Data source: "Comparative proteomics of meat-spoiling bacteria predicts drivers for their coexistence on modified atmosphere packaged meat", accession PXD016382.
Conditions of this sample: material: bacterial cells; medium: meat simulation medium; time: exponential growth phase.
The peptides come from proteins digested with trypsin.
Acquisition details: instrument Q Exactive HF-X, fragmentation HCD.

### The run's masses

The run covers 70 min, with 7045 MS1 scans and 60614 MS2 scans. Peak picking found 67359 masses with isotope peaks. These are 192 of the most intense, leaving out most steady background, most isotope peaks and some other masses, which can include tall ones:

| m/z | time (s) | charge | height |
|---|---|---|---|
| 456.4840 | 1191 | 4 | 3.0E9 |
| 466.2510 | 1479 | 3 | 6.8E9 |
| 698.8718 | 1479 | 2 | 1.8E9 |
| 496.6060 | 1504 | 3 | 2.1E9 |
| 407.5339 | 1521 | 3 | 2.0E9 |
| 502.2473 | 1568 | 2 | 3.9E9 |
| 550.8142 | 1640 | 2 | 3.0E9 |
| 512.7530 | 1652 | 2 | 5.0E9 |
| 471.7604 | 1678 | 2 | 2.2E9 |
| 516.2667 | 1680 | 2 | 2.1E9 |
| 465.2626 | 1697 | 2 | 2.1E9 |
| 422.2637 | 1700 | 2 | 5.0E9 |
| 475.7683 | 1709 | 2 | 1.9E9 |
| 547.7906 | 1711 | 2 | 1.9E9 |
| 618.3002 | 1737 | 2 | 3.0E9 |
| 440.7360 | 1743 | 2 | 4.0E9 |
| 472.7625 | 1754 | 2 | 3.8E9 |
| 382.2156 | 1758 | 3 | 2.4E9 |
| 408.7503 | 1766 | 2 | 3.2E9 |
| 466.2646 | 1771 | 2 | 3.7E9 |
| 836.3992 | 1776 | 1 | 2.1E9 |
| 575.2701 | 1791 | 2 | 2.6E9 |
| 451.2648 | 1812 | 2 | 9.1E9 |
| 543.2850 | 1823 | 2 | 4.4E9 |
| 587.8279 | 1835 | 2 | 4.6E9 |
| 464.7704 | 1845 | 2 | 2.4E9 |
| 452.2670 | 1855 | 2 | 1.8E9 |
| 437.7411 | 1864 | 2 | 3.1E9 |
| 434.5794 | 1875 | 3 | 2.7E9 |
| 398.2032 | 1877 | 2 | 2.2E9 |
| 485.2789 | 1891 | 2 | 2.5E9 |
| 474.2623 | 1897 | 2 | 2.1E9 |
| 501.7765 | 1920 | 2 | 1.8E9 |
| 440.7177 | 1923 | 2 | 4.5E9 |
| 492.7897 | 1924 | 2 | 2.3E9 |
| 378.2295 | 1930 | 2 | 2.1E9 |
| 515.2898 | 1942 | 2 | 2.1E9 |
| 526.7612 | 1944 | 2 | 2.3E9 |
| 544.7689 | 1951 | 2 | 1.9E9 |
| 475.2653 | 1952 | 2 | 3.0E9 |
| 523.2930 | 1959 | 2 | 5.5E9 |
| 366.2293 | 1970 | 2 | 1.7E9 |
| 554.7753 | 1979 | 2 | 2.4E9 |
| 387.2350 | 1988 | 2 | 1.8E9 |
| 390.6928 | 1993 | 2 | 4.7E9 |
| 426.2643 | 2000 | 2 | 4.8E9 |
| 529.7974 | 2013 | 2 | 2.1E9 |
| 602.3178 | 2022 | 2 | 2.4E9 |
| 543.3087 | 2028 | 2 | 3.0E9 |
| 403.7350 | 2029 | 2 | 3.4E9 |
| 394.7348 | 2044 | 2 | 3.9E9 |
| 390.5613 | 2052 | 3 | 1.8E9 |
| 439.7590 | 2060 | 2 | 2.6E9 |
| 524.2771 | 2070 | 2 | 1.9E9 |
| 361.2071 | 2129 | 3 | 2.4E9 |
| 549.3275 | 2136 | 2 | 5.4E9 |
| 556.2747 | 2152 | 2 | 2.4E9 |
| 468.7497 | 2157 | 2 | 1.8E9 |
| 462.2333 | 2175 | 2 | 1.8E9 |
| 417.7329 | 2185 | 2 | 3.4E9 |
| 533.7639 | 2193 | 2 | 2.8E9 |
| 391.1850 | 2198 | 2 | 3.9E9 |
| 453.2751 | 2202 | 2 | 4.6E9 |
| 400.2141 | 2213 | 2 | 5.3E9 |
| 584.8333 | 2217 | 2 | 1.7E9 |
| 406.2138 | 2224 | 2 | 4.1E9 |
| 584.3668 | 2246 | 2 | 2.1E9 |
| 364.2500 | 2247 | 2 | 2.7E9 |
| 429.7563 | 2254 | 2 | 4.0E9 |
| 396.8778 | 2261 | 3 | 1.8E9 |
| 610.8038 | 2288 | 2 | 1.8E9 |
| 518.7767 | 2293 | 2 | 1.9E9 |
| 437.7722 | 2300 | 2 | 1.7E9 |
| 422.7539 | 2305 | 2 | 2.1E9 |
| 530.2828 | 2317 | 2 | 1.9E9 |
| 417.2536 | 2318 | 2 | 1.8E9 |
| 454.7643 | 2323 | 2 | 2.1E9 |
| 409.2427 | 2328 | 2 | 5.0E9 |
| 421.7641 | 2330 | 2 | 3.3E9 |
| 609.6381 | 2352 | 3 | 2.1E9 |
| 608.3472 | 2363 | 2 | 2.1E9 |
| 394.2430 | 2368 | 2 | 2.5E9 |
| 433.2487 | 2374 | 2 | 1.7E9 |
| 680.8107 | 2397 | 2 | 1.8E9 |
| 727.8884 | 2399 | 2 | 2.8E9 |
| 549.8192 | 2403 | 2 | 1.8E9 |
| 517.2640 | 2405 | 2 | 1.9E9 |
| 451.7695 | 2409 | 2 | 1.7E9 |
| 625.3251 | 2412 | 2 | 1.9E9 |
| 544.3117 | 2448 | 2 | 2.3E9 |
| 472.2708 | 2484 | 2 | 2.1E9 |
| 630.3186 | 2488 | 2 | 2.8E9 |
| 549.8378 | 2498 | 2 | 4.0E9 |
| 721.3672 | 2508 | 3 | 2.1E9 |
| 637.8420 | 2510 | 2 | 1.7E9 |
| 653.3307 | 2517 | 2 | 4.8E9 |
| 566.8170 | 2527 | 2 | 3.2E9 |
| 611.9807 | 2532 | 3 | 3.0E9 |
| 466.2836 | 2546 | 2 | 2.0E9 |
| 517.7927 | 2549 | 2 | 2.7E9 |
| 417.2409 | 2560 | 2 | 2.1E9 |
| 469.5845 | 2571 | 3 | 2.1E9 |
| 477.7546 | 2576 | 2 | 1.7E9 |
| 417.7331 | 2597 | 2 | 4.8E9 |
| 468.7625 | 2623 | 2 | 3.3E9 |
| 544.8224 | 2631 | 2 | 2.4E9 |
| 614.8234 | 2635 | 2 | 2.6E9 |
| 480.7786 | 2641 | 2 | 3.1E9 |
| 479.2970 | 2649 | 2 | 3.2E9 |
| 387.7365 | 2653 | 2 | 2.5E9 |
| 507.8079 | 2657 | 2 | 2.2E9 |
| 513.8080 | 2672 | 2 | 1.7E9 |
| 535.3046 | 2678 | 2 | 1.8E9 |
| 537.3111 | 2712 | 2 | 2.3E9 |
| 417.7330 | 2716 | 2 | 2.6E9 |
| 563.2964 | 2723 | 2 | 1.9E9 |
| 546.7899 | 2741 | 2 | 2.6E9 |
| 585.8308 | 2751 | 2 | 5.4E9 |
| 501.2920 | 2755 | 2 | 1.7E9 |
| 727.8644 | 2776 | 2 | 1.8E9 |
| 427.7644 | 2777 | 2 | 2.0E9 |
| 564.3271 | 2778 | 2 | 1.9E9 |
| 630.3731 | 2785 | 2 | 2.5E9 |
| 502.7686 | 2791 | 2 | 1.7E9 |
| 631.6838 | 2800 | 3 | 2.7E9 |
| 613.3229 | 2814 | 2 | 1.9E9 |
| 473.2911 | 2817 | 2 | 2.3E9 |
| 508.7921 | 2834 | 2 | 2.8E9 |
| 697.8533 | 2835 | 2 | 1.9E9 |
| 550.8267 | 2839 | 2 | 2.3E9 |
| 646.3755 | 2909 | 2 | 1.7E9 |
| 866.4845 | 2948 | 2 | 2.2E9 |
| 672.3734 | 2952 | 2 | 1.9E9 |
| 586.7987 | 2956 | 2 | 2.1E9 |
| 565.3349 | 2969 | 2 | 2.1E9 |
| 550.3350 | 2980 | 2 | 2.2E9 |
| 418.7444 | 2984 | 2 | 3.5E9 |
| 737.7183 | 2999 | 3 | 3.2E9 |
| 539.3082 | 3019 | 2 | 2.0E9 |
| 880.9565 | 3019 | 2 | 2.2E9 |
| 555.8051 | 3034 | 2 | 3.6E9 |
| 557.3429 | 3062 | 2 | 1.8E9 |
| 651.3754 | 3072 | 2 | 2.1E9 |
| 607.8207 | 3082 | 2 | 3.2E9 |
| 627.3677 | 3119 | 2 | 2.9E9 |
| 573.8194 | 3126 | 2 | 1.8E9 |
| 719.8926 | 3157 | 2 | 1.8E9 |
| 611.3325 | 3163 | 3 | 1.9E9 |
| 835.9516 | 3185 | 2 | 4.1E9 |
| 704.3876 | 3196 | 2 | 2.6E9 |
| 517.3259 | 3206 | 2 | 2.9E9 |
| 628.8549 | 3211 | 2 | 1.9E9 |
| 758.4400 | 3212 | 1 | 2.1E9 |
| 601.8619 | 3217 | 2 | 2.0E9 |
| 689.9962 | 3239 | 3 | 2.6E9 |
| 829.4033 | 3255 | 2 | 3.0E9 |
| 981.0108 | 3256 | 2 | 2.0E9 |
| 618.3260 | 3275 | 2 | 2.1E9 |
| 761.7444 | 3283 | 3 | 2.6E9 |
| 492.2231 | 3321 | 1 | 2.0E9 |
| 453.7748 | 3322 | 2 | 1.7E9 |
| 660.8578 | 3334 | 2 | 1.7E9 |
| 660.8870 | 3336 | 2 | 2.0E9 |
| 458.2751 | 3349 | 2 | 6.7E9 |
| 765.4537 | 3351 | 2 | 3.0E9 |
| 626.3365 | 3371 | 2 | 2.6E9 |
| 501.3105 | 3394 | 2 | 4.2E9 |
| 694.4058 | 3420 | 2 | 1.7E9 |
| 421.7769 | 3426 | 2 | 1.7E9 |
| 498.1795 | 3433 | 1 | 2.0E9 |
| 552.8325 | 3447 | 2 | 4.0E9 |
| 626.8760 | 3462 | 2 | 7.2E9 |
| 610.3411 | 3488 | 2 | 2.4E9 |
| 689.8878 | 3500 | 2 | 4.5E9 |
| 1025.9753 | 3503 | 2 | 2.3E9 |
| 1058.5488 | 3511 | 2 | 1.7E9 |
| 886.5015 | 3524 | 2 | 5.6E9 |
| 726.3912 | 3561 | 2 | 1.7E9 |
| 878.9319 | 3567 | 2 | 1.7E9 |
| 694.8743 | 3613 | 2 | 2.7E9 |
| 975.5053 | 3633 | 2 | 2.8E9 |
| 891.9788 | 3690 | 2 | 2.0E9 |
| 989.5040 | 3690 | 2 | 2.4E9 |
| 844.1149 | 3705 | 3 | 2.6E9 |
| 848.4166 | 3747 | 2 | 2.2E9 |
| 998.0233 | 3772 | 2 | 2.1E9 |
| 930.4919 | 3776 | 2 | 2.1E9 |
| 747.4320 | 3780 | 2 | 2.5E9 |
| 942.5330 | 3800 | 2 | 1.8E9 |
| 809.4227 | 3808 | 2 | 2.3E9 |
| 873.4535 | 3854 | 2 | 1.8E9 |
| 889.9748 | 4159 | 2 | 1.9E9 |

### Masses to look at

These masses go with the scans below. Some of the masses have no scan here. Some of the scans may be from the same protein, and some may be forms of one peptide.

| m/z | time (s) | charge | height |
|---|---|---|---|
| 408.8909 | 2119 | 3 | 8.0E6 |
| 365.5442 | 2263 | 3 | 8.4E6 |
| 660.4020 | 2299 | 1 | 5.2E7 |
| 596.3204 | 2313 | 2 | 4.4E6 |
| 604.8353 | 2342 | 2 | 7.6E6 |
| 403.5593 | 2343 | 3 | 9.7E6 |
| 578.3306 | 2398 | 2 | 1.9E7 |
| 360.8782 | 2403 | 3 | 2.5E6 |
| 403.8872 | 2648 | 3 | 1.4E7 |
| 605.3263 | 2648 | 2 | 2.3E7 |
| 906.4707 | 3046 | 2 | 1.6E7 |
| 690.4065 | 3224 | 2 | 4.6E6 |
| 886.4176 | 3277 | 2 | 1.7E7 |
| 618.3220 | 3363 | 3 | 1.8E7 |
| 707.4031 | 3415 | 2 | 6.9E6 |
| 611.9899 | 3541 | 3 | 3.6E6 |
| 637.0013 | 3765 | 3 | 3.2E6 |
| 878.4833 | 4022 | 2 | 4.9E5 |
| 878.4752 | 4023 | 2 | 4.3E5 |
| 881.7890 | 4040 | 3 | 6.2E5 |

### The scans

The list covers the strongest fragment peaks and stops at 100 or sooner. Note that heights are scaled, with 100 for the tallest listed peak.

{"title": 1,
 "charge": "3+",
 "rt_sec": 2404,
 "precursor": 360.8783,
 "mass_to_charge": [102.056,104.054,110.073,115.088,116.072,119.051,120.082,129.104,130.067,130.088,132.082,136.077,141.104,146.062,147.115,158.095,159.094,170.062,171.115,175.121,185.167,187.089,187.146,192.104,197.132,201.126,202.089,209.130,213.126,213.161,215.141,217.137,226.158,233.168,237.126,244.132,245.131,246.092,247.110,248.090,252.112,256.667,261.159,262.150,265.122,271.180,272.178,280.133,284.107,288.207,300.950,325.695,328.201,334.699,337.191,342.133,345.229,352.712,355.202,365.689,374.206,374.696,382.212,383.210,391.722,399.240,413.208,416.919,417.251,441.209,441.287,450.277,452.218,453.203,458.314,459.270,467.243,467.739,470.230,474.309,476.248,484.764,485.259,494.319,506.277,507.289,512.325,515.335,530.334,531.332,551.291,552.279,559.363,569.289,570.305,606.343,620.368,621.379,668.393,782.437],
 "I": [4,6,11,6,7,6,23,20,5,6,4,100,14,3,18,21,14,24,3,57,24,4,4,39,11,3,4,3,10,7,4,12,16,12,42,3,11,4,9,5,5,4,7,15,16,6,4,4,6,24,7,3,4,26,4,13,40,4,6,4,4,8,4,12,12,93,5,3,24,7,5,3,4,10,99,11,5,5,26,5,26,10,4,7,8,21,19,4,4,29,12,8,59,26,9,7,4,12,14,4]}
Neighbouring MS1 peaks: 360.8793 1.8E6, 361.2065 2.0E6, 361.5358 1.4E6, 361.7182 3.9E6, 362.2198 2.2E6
Assigned peaks: {"y1 +R": 175.121, "y2 +I": 288.207, "y3 +E[Dehydrated]": 399.240, "y4 +L": 512.325, "y4^2+": 256.667, "b2 +KP": 226.158, "b3 +E": 355.202, "b4 +D": 470.230, "y1-NH3": 158.095, "y2-NH3": 271.180, "y3-NH3": 382.212, "y4-H2O": 494.319, "b2-NH3": 209.130, "b3-H2O": 337.191, "b4-H2O": 452.218, "b4-NH3": 453.203, "b5-H2O": 551.291, "b5-NH3": 552.279, "PED internal": 342.133, "Imm-E": 102.056}
Putative peptide: KPEDVLE[Dehydrated]IR 0.85 / anything else 0.15

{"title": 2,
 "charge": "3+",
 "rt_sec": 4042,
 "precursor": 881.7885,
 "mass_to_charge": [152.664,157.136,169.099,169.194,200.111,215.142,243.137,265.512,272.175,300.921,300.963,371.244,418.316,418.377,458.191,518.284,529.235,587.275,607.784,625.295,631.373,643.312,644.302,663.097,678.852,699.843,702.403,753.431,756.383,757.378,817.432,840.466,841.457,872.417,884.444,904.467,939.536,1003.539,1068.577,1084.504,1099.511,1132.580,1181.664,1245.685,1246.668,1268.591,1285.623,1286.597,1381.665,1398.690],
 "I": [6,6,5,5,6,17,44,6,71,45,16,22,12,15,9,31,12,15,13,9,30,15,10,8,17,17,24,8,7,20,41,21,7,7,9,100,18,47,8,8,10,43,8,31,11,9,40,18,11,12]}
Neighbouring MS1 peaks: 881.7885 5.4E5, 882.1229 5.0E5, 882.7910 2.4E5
Assigned peaks: {"y2 +PR": 272.175, "y3 +V": 371.244, "y4 +M[Oxidation]": 518.284, "y5 +L": 631.373, "y6 +A": 702.403, "y7 +D": 817.432, "y8 +S": 904.467, "y9 +V": 1003.539, "y10 +E": 1132.580, "b2 +IE": 243.137, "b5 +SQE": 587.275, "b6 +G": 644.302, "b7 +I": 757.378, "b8 +D": 872.417, "b13": 1398.690, "y7-CH4SO": 753.431, "y8-CH4SO": 840.466, "y9-CH4SO": 939.536, "y10-CH4SO": 1068.577, "y11-CH4SO": 1181.664, "b12-NH3": 1268.591, "b13-NH3": 1381.665, "a2": 215.142, "DNLD internal": 458.191}
Putative peptide: IESQEGIDNLDAILEVSDALM[Oxidation]VPR 0.99

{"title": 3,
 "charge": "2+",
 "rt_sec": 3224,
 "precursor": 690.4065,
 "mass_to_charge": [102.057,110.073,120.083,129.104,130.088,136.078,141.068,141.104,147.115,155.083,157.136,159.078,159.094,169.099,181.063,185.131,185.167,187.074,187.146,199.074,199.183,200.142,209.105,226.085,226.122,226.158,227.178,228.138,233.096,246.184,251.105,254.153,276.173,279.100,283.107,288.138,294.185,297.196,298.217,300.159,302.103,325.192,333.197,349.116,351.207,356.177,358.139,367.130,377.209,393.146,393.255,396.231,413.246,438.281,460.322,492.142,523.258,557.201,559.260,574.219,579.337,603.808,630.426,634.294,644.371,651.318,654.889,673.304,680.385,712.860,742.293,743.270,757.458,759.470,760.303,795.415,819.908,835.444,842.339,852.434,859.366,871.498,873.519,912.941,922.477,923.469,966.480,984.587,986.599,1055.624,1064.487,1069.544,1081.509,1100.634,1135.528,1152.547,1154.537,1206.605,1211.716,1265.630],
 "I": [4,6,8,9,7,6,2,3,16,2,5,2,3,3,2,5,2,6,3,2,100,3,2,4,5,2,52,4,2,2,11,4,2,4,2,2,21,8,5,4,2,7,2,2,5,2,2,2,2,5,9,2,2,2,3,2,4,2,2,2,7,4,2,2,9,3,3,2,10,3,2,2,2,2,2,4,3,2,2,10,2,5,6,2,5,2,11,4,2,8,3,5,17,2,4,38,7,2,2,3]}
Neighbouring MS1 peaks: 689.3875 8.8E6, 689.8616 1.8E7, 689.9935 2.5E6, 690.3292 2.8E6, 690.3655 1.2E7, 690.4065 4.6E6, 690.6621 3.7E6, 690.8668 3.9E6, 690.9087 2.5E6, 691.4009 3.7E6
Assigned peaks: {"y1 +K": 147.115, "y3 +TE": 377.209, "y6 +PGI": 644.371, "y7 +L": 757.458, "y8 +N": 871.498, "y9 +I": 984.587, "y10 +A": 1055.624, "y12 +GV": 1211.716, "y13^2+ +P": 654.889, "b2 +AP": 169.099, "b3 +G": 226.122, "b4 +V": 325.192, "b5 +A": 396.231, "y1-H2O": 129.104, "y1-NH3": 130.088, "a2": 141.104, "a4": 297.196, "Imm-E": 102.057}
Putative peptide: APGVAINLPGITEK 0.90

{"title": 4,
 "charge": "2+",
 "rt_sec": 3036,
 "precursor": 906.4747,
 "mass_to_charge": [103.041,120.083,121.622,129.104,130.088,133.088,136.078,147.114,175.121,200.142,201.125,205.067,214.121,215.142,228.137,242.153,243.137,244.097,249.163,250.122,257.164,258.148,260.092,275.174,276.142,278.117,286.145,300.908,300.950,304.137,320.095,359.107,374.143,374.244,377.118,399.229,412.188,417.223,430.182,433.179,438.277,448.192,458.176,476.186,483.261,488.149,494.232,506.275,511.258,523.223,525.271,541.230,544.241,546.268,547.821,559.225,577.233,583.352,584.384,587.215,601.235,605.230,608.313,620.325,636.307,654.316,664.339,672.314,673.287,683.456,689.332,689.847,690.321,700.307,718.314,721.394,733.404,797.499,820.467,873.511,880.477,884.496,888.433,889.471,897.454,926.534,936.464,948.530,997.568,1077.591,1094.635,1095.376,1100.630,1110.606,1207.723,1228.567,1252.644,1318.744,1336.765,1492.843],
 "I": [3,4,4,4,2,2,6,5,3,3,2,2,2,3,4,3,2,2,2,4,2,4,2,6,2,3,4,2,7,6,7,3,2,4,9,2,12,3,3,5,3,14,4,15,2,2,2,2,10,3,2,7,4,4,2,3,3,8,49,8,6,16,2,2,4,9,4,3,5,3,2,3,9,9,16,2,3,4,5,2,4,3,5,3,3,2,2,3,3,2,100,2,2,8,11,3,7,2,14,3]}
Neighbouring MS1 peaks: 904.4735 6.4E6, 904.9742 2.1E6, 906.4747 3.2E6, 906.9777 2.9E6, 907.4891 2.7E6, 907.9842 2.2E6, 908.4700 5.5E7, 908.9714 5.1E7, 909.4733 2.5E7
Assigned peaks: {"y1 +K": 147.114, "y2 +Q": 275.174, "y3 +V": 374.244, "y5 +PL": 584.384, "y6 +V": 683.456, "y7 +N": 797.499, "y8 +E": 926.534, "y9 +A": 997.568, "y10 +P": 1094.635, "y10^2+": 547.821, "y11 +I": 1207.723, "y12 +E": 1336.765, "y14 +GV": 1492.843, "b3 +GDM[Oxidation]": 320.095, "b4 +G": 377.118, "b5 +V": 476.186, "b6 +E": 605.230, "b7 +I": 718.314, "b12": 1228.567, "y1-H2O": 129.104, "y1-NH3": 130.088, "y2-H2O": 257.164, "y2-NH3": 258.148, "y12-H2O": 1318.744, "b4-H2O": 359.107, "b5-CH4SO": 412.188, "b5-H2O": 458.176, "b6-CH4SO": 541.230, "b6-H2O": 587.215, "b7-CH4SO": 654.316, "b7-H2O": 700.307, "a5": 448.192, "a6": 577.233, "a7": 690.321, "VQ-CO internal": 200.142, "M[Oxidation]G internal": 205.067, "NV internal": 214.121, "EI-CO internal": 215.142, "VQ internal": 228.137, "EI internal": 243.137, "EN internal": 244.097, "GVE internal": 286.145, "M[Oxidation]GV internal": 304.137, "GVEI internal": 399.229, "M[Oxidation]GVE internal": 433.179, "PLVQ internal": 438.277, "PAENV internal": 511.258, "PAENVP internal": 608.313}
Putative peptide: GDM[Oxidation]GVEIPAENVPLVQK 0.99

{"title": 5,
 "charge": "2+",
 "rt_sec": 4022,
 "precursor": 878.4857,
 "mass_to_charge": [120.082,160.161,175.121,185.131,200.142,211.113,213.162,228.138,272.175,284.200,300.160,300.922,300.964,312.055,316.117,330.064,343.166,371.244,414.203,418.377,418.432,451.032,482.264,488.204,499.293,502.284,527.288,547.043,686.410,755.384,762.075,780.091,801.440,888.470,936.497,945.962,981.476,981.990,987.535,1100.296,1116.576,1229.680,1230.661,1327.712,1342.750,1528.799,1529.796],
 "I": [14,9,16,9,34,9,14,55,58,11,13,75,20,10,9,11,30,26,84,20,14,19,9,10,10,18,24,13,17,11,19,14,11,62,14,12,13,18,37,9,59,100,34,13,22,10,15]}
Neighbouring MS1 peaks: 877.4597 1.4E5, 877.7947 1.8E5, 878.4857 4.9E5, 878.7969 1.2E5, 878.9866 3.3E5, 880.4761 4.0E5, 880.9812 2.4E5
Assigned peaks: {"y1 +R": 175.121, "y2 +P": 272.175, "y3 +V": 371.244, "y4 +M": 502.284, "y6 +AL": 686.410, "y7 +D": 801.440, "y8 +S": 888.470, "y9 +V": 987.535, "y10 +E": 1116.576, "y11 +L": 1229.680, "y12 +I": 1342.750, "y14 +DA": 1528.799, "b2 +NL": 228.138, "b3 +D": 343.166, "b4 +A": 414.203, "b5 +I": 527.288, "b2-NH3": 211.113, "a2": 200.142, "a5": 499.293, "AI internal": 185.131, "LDA internal": 300.160, "y14 isotope": 1529.796}
Putative peptide: NLDAILEVSDALMVPR 0.99

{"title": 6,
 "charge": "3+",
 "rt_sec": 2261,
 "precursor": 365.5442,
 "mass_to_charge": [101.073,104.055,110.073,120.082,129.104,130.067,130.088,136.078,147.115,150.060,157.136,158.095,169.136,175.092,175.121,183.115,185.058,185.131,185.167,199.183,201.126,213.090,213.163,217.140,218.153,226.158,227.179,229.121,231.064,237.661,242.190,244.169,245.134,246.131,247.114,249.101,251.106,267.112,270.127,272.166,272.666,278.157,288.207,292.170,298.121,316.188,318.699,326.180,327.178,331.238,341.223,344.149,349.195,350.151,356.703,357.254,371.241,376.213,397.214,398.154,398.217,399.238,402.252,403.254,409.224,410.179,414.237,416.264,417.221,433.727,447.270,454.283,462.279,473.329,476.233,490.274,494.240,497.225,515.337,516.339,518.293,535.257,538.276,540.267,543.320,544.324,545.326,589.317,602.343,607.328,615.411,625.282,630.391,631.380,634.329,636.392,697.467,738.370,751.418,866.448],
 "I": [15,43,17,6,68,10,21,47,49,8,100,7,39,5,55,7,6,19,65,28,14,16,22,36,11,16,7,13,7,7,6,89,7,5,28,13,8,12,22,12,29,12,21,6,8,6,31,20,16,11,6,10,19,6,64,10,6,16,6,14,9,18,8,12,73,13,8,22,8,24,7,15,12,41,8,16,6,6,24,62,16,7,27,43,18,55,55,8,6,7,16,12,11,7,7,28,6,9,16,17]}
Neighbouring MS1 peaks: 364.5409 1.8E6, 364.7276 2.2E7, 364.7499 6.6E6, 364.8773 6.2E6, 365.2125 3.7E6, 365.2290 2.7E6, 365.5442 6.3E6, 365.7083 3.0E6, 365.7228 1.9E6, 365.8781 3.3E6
Assigned peaks: {"y1 +K": 147.115, "y2 +P": 244.169, "y3 +I": 357.254, "y6 +VQI": 697.467, "b3 +MEH": 398.154, "b4 +V": 497.225, "b5 +Q": 625.282, "b6 +I": 738.370, "y1-H2O": 129.104, "y1-NH3": 130.088, "y2-H2O": 226.158, "Imm-Q": 101.073, "Imm-M": 104.055, "Imm-H": 110.073}
Putative peptide: MEHVQIIPK 0.90

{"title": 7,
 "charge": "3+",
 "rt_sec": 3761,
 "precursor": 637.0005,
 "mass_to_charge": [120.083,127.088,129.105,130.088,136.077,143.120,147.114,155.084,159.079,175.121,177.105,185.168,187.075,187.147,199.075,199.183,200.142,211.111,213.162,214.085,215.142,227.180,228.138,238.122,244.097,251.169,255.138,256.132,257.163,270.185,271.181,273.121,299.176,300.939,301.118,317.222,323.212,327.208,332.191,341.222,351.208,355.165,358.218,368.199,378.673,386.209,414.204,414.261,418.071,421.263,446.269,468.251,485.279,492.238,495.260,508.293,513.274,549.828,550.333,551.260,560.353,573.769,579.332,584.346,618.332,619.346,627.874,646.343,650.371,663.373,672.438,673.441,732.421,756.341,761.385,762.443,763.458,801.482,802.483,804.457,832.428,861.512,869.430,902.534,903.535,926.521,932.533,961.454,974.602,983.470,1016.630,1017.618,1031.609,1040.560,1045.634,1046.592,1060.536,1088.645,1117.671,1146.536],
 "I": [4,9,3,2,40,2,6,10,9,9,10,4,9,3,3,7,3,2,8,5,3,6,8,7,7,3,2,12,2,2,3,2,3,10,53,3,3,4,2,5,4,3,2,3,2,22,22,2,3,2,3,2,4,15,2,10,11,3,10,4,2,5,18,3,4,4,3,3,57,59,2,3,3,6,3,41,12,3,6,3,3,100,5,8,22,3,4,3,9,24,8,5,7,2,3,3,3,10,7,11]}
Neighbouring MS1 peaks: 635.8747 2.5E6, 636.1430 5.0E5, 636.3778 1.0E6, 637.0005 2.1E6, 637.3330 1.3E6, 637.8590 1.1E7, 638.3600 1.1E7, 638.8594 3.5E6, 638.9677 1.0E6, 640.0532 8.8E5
Assigned peaks: {"y1 +R": 175.121, "y3 +FV": 421.263, "y4 +S": 508.293, "y5 +A": 579.332, "y6 +A": 650.371, "y7 +I": 763.458, "y8 +Y": 926.521, "y9 +N": 1040.560, "b6": 756.341, "b6^2+": 378.673, "b7 +I": 869.430, "b8 +N": 983.470, "b8^2+": 492.238, "b9 +Y": 1146.536, "b9^2+": 573.769, "y2-NH3": 257.163, "a2": 177.105, "H[Carbamidomethyl]EIN internal": 551.260, "Imm-F": 120.083, "Imm-Y": 136.077}
Putative peptide: FGLDH[Carbamidomethyl]EINYIAASFVR 0.35 / [Carbamidomethyl]-FGLDHEINYIAASFVR 0.25 / FGLD[Carbamidomethyl]HEINYIAASFVR 0.05 / FGLDHE[Carbamidomethyl]INYIAASFVR 0.05 / anything else 0.30
Too few site-determining ions to place the modification firmly.

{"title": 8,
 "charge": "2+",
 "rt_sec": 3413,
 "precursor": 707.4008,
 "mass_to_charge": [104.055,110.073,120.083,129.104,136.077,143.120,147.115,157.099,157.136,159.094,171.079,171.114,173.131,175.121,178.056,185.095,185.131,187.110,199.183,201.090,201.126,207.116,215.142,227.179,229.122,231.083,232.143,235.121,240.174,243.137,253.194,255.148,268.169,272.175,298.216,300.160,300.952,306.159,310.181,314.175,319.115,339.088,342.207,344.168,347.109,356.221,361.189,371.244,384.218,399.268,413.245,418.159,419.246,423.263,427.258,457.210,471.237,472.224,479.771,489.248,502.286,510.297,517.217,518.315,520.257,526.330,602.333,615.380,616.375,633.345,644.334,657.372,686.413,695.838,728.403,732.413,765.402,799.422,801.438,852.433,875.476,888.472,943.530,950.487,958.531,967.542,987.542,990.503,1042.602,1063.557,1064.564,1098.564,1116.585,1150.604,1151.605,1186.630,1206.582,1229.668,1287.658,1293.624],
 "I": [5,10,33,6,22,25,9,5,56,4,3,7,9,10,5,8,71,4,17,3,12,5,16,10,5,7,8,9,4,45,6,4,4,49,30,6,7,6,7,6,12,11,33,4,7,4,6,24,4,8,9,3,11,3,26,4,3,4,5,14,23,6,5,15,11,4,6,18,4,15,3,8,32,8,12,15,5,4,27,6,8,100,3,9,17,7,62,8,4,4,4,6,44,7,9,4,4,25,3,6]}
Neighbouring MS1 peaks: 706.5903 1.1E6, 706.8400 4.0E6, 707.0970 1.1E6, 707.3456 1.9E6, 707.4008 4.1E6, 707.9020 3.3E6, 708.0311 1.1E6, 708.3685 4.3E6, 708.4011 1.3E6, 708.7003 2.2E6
Against scan 5, this peptide measures about 342.17 Da lighter. The peaks in common include scan 5's y3, y4, y6, y7, y8, y9, y10 and y11.
Assigned peaks: {"y1 +R": 175.121, "y2 +P": 272.175, "y3 +V": 371.244, "y4 +M": 502.286, "y6 +AL": 686.413, "y7 +D": 801.438, "y8 +S": 888.472, "y9 +V": 987.542, "y10 +E": 1116.585, "y11 +L": 1229.668, "b2 +AI": 185.131, "b3 +L": 298.216, "b4 +E": 427.258, "b5 +V": 526.330, "b8 +SDA": 799.422, "y2-NH3": 255.148, "a2": 157.136, "a4": 399.268, "VS internal": 187.110, "IL-CO internal": 199.183, "EV-CO internal": 201.126, "LE-CO internal": 215.142, "IL internal": 227.179, "EV internal": 229.122, "LE internal": 243.137, "DAL internal": 300.160, "LEV internal": 342.207, "ILE internal": 356.221, "Imm-M": 104.055}
Putative peptide: AILEVSDALMVPR 0.99

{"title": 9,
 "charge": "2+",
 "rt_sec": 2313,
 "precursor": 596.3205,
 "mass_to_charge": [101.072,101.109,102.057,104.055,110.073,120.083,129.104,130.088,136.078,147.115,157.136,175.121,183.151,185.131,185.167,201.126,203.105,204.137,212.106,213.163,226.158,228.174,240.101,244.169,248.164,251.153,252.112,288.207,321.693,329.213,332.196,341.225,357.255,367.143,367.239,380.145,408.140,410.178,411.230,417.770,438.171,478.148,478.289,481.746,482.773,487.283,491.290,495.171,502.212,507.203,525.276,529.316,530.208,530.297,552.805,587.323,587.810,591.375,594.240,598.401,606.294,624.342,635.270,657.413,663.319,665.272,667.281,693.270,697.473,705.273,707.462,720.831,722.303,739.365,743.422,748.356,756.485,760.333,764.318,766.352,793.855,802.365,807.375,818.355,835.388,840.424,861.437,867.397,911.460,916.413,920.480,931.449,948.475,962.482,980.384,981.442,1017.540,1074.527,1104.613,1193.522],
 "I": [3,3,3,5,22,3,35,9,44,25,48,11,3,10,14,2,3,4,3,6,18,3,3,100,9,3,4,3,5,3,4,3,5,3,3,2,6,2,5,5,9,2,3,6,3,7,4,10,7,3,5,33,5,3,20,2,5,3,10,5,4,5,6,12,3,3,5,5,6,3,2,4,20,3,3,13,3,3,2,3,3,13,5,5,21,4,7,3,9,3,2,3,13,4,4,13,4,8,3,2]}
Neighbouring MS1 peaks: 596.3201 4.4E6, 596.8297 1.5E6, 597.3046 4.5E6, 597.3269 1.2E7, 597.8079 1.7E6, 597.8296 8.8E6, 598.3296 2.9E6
Relative to scan 6, this peptide measures about 97.02 Da heavier. Shared peaks include that scan's y1, y2, y3 and y6. Shifted by that mass: that scan's b3 to 495.171 (b4 here), b4 to 594.240 (b5 here), b5 to 722.303 (b6 here), b6 to 835.388 (b7 here).
Assigned peaks: {"y1 +K": 147.115, "y2 +P": 244.169, "y3 +I": 357.255, "y5 +QI": 598.401, "y6 +V": 697.473, "y7^2+ +H": 417.770, "b4": 495.171, "b5 +V": 594.240, "b6 +Q": 722.303, "b7 +I": 835.388, "b8 +I": 948.475, "y1-H2O": 129.104, "y1-NH3": 130.088, "y2-H2O": 226.158, "b4-NH3": 478.148, "b6-NH3": 705.273, "b7-NH3": 818.355, "b8-NH3": 931.449, "a8": 920.480, "precursor-NH3^2+": 587.810, "VQI internal": 341.225, "Imm-Q": 101.072, "Imm-K": 101.109, "Imm-E": 102.057, "Imm-M": 104.055, "Imm-H": 110.073}
Putative peptide: N[Ammonia-loss]MEHVQIIPK 0.75 / anything else 0.25

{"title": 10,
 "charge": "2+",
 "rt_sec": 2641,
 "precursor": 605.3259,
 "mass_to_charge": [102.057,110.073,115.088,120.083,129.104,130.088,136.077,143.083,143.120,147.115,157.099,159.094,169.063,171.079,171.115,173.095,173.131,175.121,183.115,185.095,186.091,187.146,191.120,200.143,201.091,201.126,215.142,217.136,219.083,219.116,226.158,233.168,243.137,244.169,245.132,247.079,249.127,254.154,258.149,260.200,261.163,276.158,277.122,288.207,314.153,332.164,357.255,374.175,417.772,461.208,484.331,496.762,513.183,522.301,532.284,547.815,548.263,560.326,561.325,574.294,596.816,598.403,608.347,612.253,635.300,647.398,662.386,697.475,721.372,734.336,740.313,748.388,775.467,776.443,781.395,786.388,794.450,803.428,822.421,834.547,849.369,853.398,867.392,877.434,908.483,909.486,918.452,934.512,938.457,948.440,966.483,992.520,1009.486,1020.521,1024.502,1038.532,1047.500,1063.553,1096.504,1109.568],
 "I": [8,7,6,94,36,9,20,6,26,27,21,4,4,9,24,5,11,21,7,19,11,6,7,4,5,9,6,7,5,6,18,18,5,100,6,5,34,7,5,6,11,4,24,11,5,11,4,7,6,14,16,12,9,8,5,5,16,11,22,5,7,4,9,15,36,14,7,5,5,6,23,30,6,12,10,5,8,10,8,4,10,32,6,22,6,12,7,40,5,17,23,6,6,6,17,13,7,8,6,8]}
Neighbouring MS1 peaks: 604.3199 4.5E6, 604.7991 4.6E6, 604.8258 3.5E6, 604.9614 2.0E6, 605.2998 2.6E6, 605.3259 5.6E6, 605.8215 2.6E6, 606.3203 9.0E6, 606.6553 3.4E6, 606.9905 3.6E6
Relative to scan 6, this peptide measures about 115.03 Da heavier. Recurring here: scan 6's y1, y2, y3 and y6. Shifted by that mass: that scan's b3 to 513.183 (b4 here), b4 to 612.253 (b5 here), b5 to 740.313 (b6 here), b6 to 853.398 (b7 here).
Assigned peaks: {"y1 +K": 147.115, "y2 +P": 244.169, "y3 +I": 357.255, "y5 +QI": 598.403, "y6 +V": 697.475, "y7^2+ +H": 417.772, "y9^2+ +ME": 547.815, "b2 +N[Deamidated]M": 247.079, "b4 +EH": 513.183, "b5 +V": 612.253, "b6 +Q": 740.313, "b7 +I": 853.398, "b8 +I": 966.483, "y1-H2O": 129.104, "y1-NH3": 130.088, "y2-H2O": 226.158, "a2": 219.083, "precursor-NH3^2+": 596.816, "Imm-E": 102.057, "Imm-H": 110.073}
Putative peptide: N[Deamidated]MEHVQIIPK 0.99

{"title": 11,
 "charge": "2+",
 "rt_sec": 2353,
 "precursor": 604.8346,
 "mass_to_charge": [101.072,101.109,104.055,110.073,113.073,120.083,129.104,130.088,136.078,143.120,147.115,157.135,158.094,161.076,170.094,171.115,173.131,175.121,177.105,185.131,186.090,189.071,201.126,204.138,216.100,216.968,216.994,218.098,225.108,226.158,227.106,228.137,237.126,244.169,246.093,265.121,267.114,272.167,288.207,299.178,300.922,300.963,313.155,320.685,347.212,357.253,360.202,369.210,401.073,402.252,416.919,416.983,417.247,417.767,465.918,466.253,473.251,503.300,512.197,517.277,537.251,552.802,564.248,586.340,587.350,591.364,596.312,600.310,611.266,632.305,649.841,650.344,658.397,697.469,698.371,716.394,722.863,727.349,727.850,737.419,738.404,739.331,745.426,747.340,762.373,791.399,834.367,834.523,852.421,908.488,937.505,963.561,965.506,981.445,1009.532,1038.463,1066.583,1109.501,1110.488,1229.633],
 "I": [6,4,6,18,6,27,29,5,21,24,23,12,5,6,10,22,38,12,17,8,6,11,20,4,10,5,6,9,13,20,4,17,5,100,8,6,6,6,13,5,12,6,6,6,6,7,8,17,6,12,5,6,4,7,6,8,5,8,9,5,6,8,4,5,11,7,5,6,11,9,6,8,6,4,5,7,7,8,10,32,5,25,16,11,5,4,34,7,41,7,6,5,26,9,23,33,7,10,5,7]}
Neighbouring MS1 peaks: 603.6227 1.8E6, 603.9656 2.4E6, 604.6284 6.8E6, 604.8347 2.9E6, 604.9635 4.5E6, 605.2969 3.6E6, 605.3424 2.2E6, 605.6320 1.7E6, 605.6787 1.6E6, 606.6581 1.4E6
Relative to scan 10, this peptide measures about 0.98 Da lighter. The peaks in common include that scan's y1, y2, y3, y6 and y7^2+. Shifted by that mass: scan 10's b2 to 246.093, b4 to 512.197, b5 to 611.266, b6 to 739.331, b7 to 852.421.
Assigned peaks: {"y1 +K": 147.115, "y2 +P": 244.169, "y3 +I": 357.253, "y6 +VQI": 697.469, "y7 +H": 834.523, "y7^2+": 417.767, "y8 +E": 963.561, "b2 +NM": 246.093, "b4 +EH": 512.197, "b5 +V": 611.266, "b6 +Q": 739.331, "b7 +I": 852.421, "b8 +I": 965.506, "y1-H2O": 129.104, "y1-NH3": 130.088, "y2-H2O": 226.158, "a2": 218.098, "a8": 937.505, "precursor-NH3^2+": 596.312, "Imm-Q": 101.072, "Imm-K": 101.109, "Imm-M": 104.055, "Imm-H": 110.073}
Putative peptide: NMEHVQIIPK 0.99

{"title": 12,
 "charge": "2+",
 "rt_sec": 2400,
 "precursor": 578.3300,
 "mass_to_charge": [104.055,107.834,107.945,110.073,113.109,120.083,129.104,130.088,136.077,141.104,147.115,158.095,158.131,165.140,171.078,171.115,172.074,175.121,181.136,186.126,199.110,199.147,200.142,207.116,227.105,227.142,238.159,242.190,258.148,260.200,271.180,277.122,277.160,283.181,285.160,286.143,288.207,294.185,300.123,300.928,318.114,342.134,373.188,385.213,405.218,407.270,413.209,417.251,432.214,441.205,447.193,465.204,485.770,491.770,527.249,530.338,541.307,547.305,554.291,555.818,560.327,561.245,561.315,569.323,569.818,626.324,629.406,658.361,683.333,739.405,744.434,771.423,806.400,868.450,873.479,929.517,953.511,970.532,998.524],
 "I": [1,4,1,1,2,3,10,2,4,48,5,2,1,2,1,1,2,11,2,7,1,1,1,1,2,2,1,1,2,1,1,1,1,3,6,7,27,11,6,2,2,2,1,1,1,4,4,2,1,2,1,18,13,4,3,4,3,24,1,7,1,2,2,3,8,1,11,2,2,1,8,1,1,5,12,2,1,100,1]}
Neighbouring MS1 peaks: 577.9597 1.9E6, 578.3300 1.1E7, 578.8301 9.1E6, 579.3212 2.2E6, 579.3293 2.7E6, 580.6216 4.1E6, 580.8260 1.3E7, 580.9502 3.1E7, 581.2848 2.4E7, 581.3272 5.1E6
Assigned peaks: {"y1 +R": 175.121, "y2 +I": 288.207, "y3 +E": 417.251, "y4 +L": 530.338, "y5 +V": 629.406, "y6 +D": 744.434, "y7 +E": 873.479, "y8 +P": 970.532, "y8^2+": 485.770, "b2 +K[Carbamidomethyl]P": 283.181, "b4 +ED": 527.249, "b5 +V": 626.324, "b6 +L": 739.405, "b7 +E": 868.450, "y1-NH3": 158.095, "y2-NH3": 271.180, "y8-NH3": 953.511, "a1": 158.131, "precursor-H2O^2+": 569.323, "precursor-NH3^2+": 569.818, "PE-CO internal": 199.110, "PE internal": 227.105, "PED internal": 342.134, "PEDV internal": 441.205, "PEDVL internal": 554.291, "PEDVLE internal": 683.333}
Putative peptide: K[Carbamidomethyl]PEDVLEIR 0.80 / [Carbamidomethyl]-KPEDVLEIR 0.10
Too few site-determining ions to place the modification firmly.

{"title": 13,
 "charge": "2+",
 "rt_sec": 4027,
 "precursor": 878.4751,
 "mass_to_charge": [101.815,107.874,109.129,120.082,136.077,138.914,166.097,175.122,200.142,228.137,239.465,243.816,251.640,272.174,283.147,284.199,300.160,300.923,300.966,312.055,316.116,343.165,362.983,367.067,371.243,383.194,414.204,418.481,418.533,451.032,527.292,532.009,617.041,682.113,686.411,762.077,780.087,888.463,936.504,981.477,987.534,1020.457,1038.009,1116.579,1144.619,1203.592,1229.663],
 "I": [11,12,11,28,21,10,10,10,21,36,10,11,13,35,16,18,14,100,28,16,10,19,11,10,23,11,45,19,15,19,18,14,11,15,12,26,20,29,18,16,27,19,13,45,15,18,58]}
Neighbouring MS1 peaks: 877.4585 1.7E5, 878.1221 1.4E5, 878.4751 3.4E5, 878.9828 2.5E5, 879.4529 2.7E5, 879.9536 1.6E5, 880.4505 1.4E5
Same precursor as scan 5 and at about the same time. Recurring here: that scan's y1, y2, y3, y6, y8, y9, y10 and y11.
Assigned peaks: {"y1 +R": 175.122, "y2 +P": 272.174, "y3 +V": 371.243, "y6 +ALM": 686.411, "y8 +SD": 888.463, "y9 +V": 987.534, "y10 +E": 1116.579, "y11 +L": 1229.663, "b2 +NL": 228.137, "b3 +D": 343.165, "b4 +A": 414.204, "b5 +I": 527.292, "a2": 200.142, "LDA internal": 300.160}
Putative peptide: NLDAILEVSDALMVPR 0.99

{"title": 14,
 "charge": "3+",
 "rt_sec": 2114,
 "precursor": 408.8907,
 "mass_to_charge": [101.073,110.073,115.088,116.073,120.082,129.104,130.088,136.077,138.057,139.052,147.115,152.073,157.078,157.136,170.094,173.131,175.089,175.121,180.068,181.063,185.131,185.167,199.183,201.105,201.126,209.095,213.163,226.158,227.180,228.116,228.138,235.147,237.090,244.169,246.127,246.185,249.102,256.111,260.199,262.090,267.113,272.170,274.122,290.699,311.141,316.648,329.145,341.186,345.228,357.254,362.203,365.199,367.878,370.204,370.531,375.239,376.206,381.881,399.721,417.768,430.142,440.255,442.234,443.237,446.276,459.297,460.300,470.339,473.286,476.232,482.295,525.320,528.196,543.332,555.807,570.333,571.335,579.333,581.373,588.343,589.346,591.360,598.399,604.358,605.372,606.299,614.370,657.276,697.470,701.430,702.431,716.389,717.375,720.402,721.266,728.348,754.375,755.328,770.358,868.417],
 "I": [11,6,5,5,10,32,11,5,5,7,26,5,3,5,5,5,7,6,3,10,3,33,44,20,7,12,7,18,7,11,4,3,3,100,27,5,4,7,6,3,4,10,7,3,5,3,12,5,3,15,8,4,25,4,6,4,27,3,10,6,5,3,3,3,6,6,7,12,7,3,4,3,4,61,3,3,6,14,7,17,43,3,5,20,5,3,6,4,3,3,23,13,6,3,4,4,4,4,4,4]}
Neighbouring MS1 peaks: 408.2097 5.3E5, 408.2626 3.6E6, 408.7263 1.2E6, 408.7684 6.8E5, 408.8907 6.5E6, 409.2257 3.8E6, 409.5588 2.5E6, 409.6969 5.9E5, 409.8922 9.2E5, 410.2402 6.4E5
Compared with scan 11, this peptide measures about 16.00 Da heavier. Shared peaks include scan 11's y1, y2, y3, y6 and y7^2+. Shifted by that mass: scan 11's b2 to 262.090, b4 to 528.196, b6 to 755.328, b7 to 868.417.
Assigned peaks: {"y1 +K": 147.115, "y2 +P": 244.169, "y3 +I": 357.254, "y4 +I": 470.339, "y5 +Q": 598.399, "y6 +V": 697.470, "y7^2+ +H": 417.768, "y8^2+ +E": 482.295, "y9^2+ +M[Oxidation]": 555.807, "b2 +NM[Oxidation]": 262.090, "b4 +EH": 528.196, "b6 +VQ": 755.328, "b7 +I": 868.417, "y1-H2O": 129.104, "y1-NH3": 130.088, "y2-H2O": 226.158, "y5-NH3": 581.373, "y8-H2O^2+": 473.286, "HVQ internal": 365.199, "Imm-Q": 101.073, "Imm-H": 110.073}
Putative peptide: NM[Oxidation]EHVQIIPK 0.99

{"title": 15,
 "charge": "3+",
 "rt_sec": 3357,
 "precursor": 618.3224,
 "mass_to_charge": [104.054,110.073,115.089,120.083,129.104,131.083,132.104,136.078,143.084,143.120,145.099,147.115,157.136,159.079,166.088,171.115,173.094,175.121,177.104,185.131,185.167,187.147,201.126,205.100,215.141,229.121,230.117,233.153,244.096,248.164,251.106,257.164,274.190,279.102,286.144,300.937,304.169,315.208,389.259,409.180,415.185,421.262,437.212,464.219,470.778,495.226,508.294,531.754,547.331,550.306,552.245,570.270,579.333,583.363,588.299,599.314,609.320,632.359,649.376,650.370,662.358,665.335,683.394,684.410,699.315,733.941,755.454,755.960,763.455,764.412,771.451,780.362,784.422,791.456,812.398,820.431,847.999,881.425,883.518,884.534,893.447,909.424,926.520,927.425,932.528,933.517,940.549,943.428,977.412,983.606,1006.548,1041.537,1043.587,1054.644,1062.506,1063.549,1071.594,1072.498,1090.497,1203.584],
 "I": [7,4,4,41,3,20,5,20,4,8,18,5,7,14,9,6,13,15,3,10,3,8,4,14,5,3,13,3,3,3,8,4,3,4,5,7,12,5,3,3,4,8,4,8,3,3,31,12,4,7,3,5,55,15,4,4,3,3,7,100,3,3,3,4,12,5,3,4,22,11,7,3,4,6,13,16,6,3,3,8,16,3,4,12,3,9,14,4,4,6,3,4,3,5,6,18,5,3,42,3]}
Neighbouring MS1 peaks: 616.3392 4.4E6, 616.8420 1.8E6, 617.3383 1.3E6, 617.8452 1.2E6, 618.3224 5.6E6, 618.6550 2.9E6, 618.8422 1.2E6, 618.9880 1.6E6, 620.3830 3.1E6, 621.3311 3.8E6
Assigned peaks: {"y1 +R": 175.121, "y2 +V": 274.190, "y3 +F": 421.262, "y4 +S": 508.294, "y5 +A": 579.333, "y6 +A": 650.370, "y7 +I": 763.455, "y8 +Y": 926.520, "b2 +FG": 205.100, "b5 +LDH": 570.270, "b6 +E": 699.315, "b7 +I": 812.398, "b8 +N[Deamidated]": 927.425, "b8^2+": 464.219, "b9 +Y": 1090.497, "b10 +I": 1203.584, "y2-NH3": 257.164, "y6-H2O": 632.359, "b8-H2O": 909.424, "a2": 177.104, "a9": 1062.506, "AA-CO internal": 115.089, "AS-CO internal": 131.083, "AA internal": 143.084, "GL-CO internal": 143.120, "IA-CO internal": 157.136, "AS internal": 159.079, "GL internal": 171.115, "IA internal": 185.131, "LD-CO internal": 201.126, "LD internal": 229.121, "AAS internal": 230.117, "N[Deamidated]Y-CO internal": 251.106, "N[Deamidated]Y internal": 279.102, "GLD internal": 286.144, "LDHE internal": 495.226, "Imm-H": 110.073, "Imm-F": 120.083, "Imm-Y": 136.078}
Putative peptide: FGLDHEIN[Deamidated]YIAASFVR 0.99

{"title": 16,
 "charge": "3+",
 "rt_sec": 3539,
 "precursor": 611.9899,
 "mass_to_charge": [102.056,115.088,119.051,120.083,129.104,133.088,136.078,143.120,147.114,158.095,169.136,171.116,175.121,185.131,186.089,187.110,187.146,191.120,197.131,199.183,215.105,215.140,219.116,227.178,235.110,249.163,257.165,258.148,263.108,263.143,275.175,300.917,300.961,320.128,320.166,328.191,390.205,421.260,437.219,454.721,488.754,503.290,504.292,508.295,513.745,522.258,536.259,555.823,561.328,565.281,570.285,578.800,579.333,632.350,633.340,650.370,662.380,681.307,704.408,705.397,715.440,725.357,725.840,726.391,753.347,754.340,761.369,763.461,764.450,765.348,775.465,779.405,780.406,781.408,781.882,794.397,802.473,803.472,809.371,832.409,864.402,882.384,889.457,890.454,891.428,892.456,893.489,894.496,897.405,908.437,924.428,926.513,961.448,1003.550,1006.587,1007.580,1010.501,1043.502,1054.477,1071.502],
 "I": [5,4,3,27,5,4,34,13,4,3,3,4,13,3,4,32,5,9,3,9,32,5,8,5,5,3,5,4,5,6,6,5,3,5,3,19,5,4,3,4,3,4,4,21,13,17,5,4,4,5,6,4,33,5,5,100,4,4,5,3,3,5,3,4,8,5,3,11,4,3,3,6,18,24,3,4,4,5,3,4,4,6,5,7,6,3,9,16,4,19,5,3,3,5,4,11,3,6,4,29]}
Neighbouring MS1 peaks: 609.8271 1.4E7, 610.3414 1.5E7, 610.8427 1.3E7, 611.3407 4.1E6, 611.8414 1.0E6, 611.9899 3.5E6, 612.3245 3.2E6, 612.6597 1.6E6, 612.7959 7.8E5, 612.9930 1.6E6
Relative to scan 15, the neutral mass is about 19.00 Da lighter. Recurring here: that scan's y1, y3, y4, y5, y6, y7 and y8. Shifted by that mass, divided by the ion's charge: that scan's b8 to 908.437, b8^2+ to 454.721, b9 to 1071.502.
Assigned peaks: {"y1 +R": 175.121, "y3 +FV": 421.260, "y4 +S": 508.295, "y5 +A": 579.333, "y6 +A": 650.370, "y7 +I": 763.461, "y8 +Y": 926.513, "b6": 681.307, "b7 +I": 794.397, "b8 +N": 908.437, "b8^2+": 454.721, "b9 +Y": 1071.502, "b9^2+": 536.259, "y1-NH3": 158.095, "y2-NH3": 257.165, "y5-H2O": 561.328, "y6-NH3": 633.340, "b9-NH3": 1054.477, "a9": 1043.502, "Imm-F": 120.083, "Imm-Y": 136.078}
Putative peptide: FGLDHE[Dehydrated]INYIAASFVR 0.50 / FGLD[Dehydrated]HEINYIAASFVR 0.35 / anything else 0.15
Too few site-determining ions to place the modification firmly.

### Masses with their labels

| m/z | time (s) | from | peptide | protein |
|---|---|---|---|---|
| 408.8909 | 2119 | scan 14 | NM[Oxidation]EHVQIIPK | pyk |
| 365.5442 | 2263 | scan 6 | MEHVQIIPK | pyk |
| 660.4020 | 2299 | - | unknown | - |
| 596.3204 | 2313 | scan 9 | N[Ammonia-loss]MEHVQIIPK (uncertain) | pyk, if the peptide is right |
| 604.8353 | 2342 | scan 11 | NMEHVQIIPK | pyk |
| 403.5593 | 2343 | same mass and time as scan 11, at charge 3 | NMEHVQIIPK | pyk |
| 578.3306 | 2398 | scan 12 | K[Carbamidomethyl]PEDVLEIR (site uncertain) | pyk |
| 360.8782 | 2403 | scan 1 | KPEDVLE[Dehydrated]IR | pyk |
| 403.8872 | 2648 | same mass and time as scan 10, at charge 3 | N[Deamidated]MEHVQIIPK | pyk |
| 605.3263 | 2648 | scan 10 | N[Deamidated]MEHVQIIPK | pyk |
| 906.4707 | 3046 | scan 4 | GDM[Oxidation]GVEIPAENVPLVQK | pyk |
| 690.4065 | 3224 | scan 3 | APGVAINLPGITEK | pyk |
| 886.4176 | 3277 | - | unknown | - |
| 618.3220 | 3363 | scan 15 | FGLDHEIN[Deamidated]YIAASFVR | pyk |
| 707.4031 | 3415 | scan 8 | AILEVSDALMVPR | pyk |
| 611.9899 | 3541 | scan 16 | FGLDHE[Dehydrated]INYIAASFVR (site uncertain) | pyk |
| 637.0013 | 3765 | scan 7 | FGLDH[Carbamidomethyl]EINYIAASFVR (only a guess) | pyk, if the peptide is right |
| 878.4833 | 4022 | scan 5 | NLDAILEVSDALMVPR | pyk |
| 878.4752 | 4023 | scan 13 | NLDAILEVSDALMVPR | pyk |
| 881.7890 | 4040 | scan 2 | IESQEGIDNLDAILEVSDALM[Oxidation]VPR | pyk |

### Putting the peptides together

- Scans 1, 2, 3, 4, 5, 6, 8, 10, 11, 12, 13, 14, 15 and 16: 9 peptides of Pyruvate kinase (pyk, A0A9Q3SY73). These scans cover residues 161-174, 181-205 and 212-262 of its 473 residues. Scans 7 and 9 may belong here too.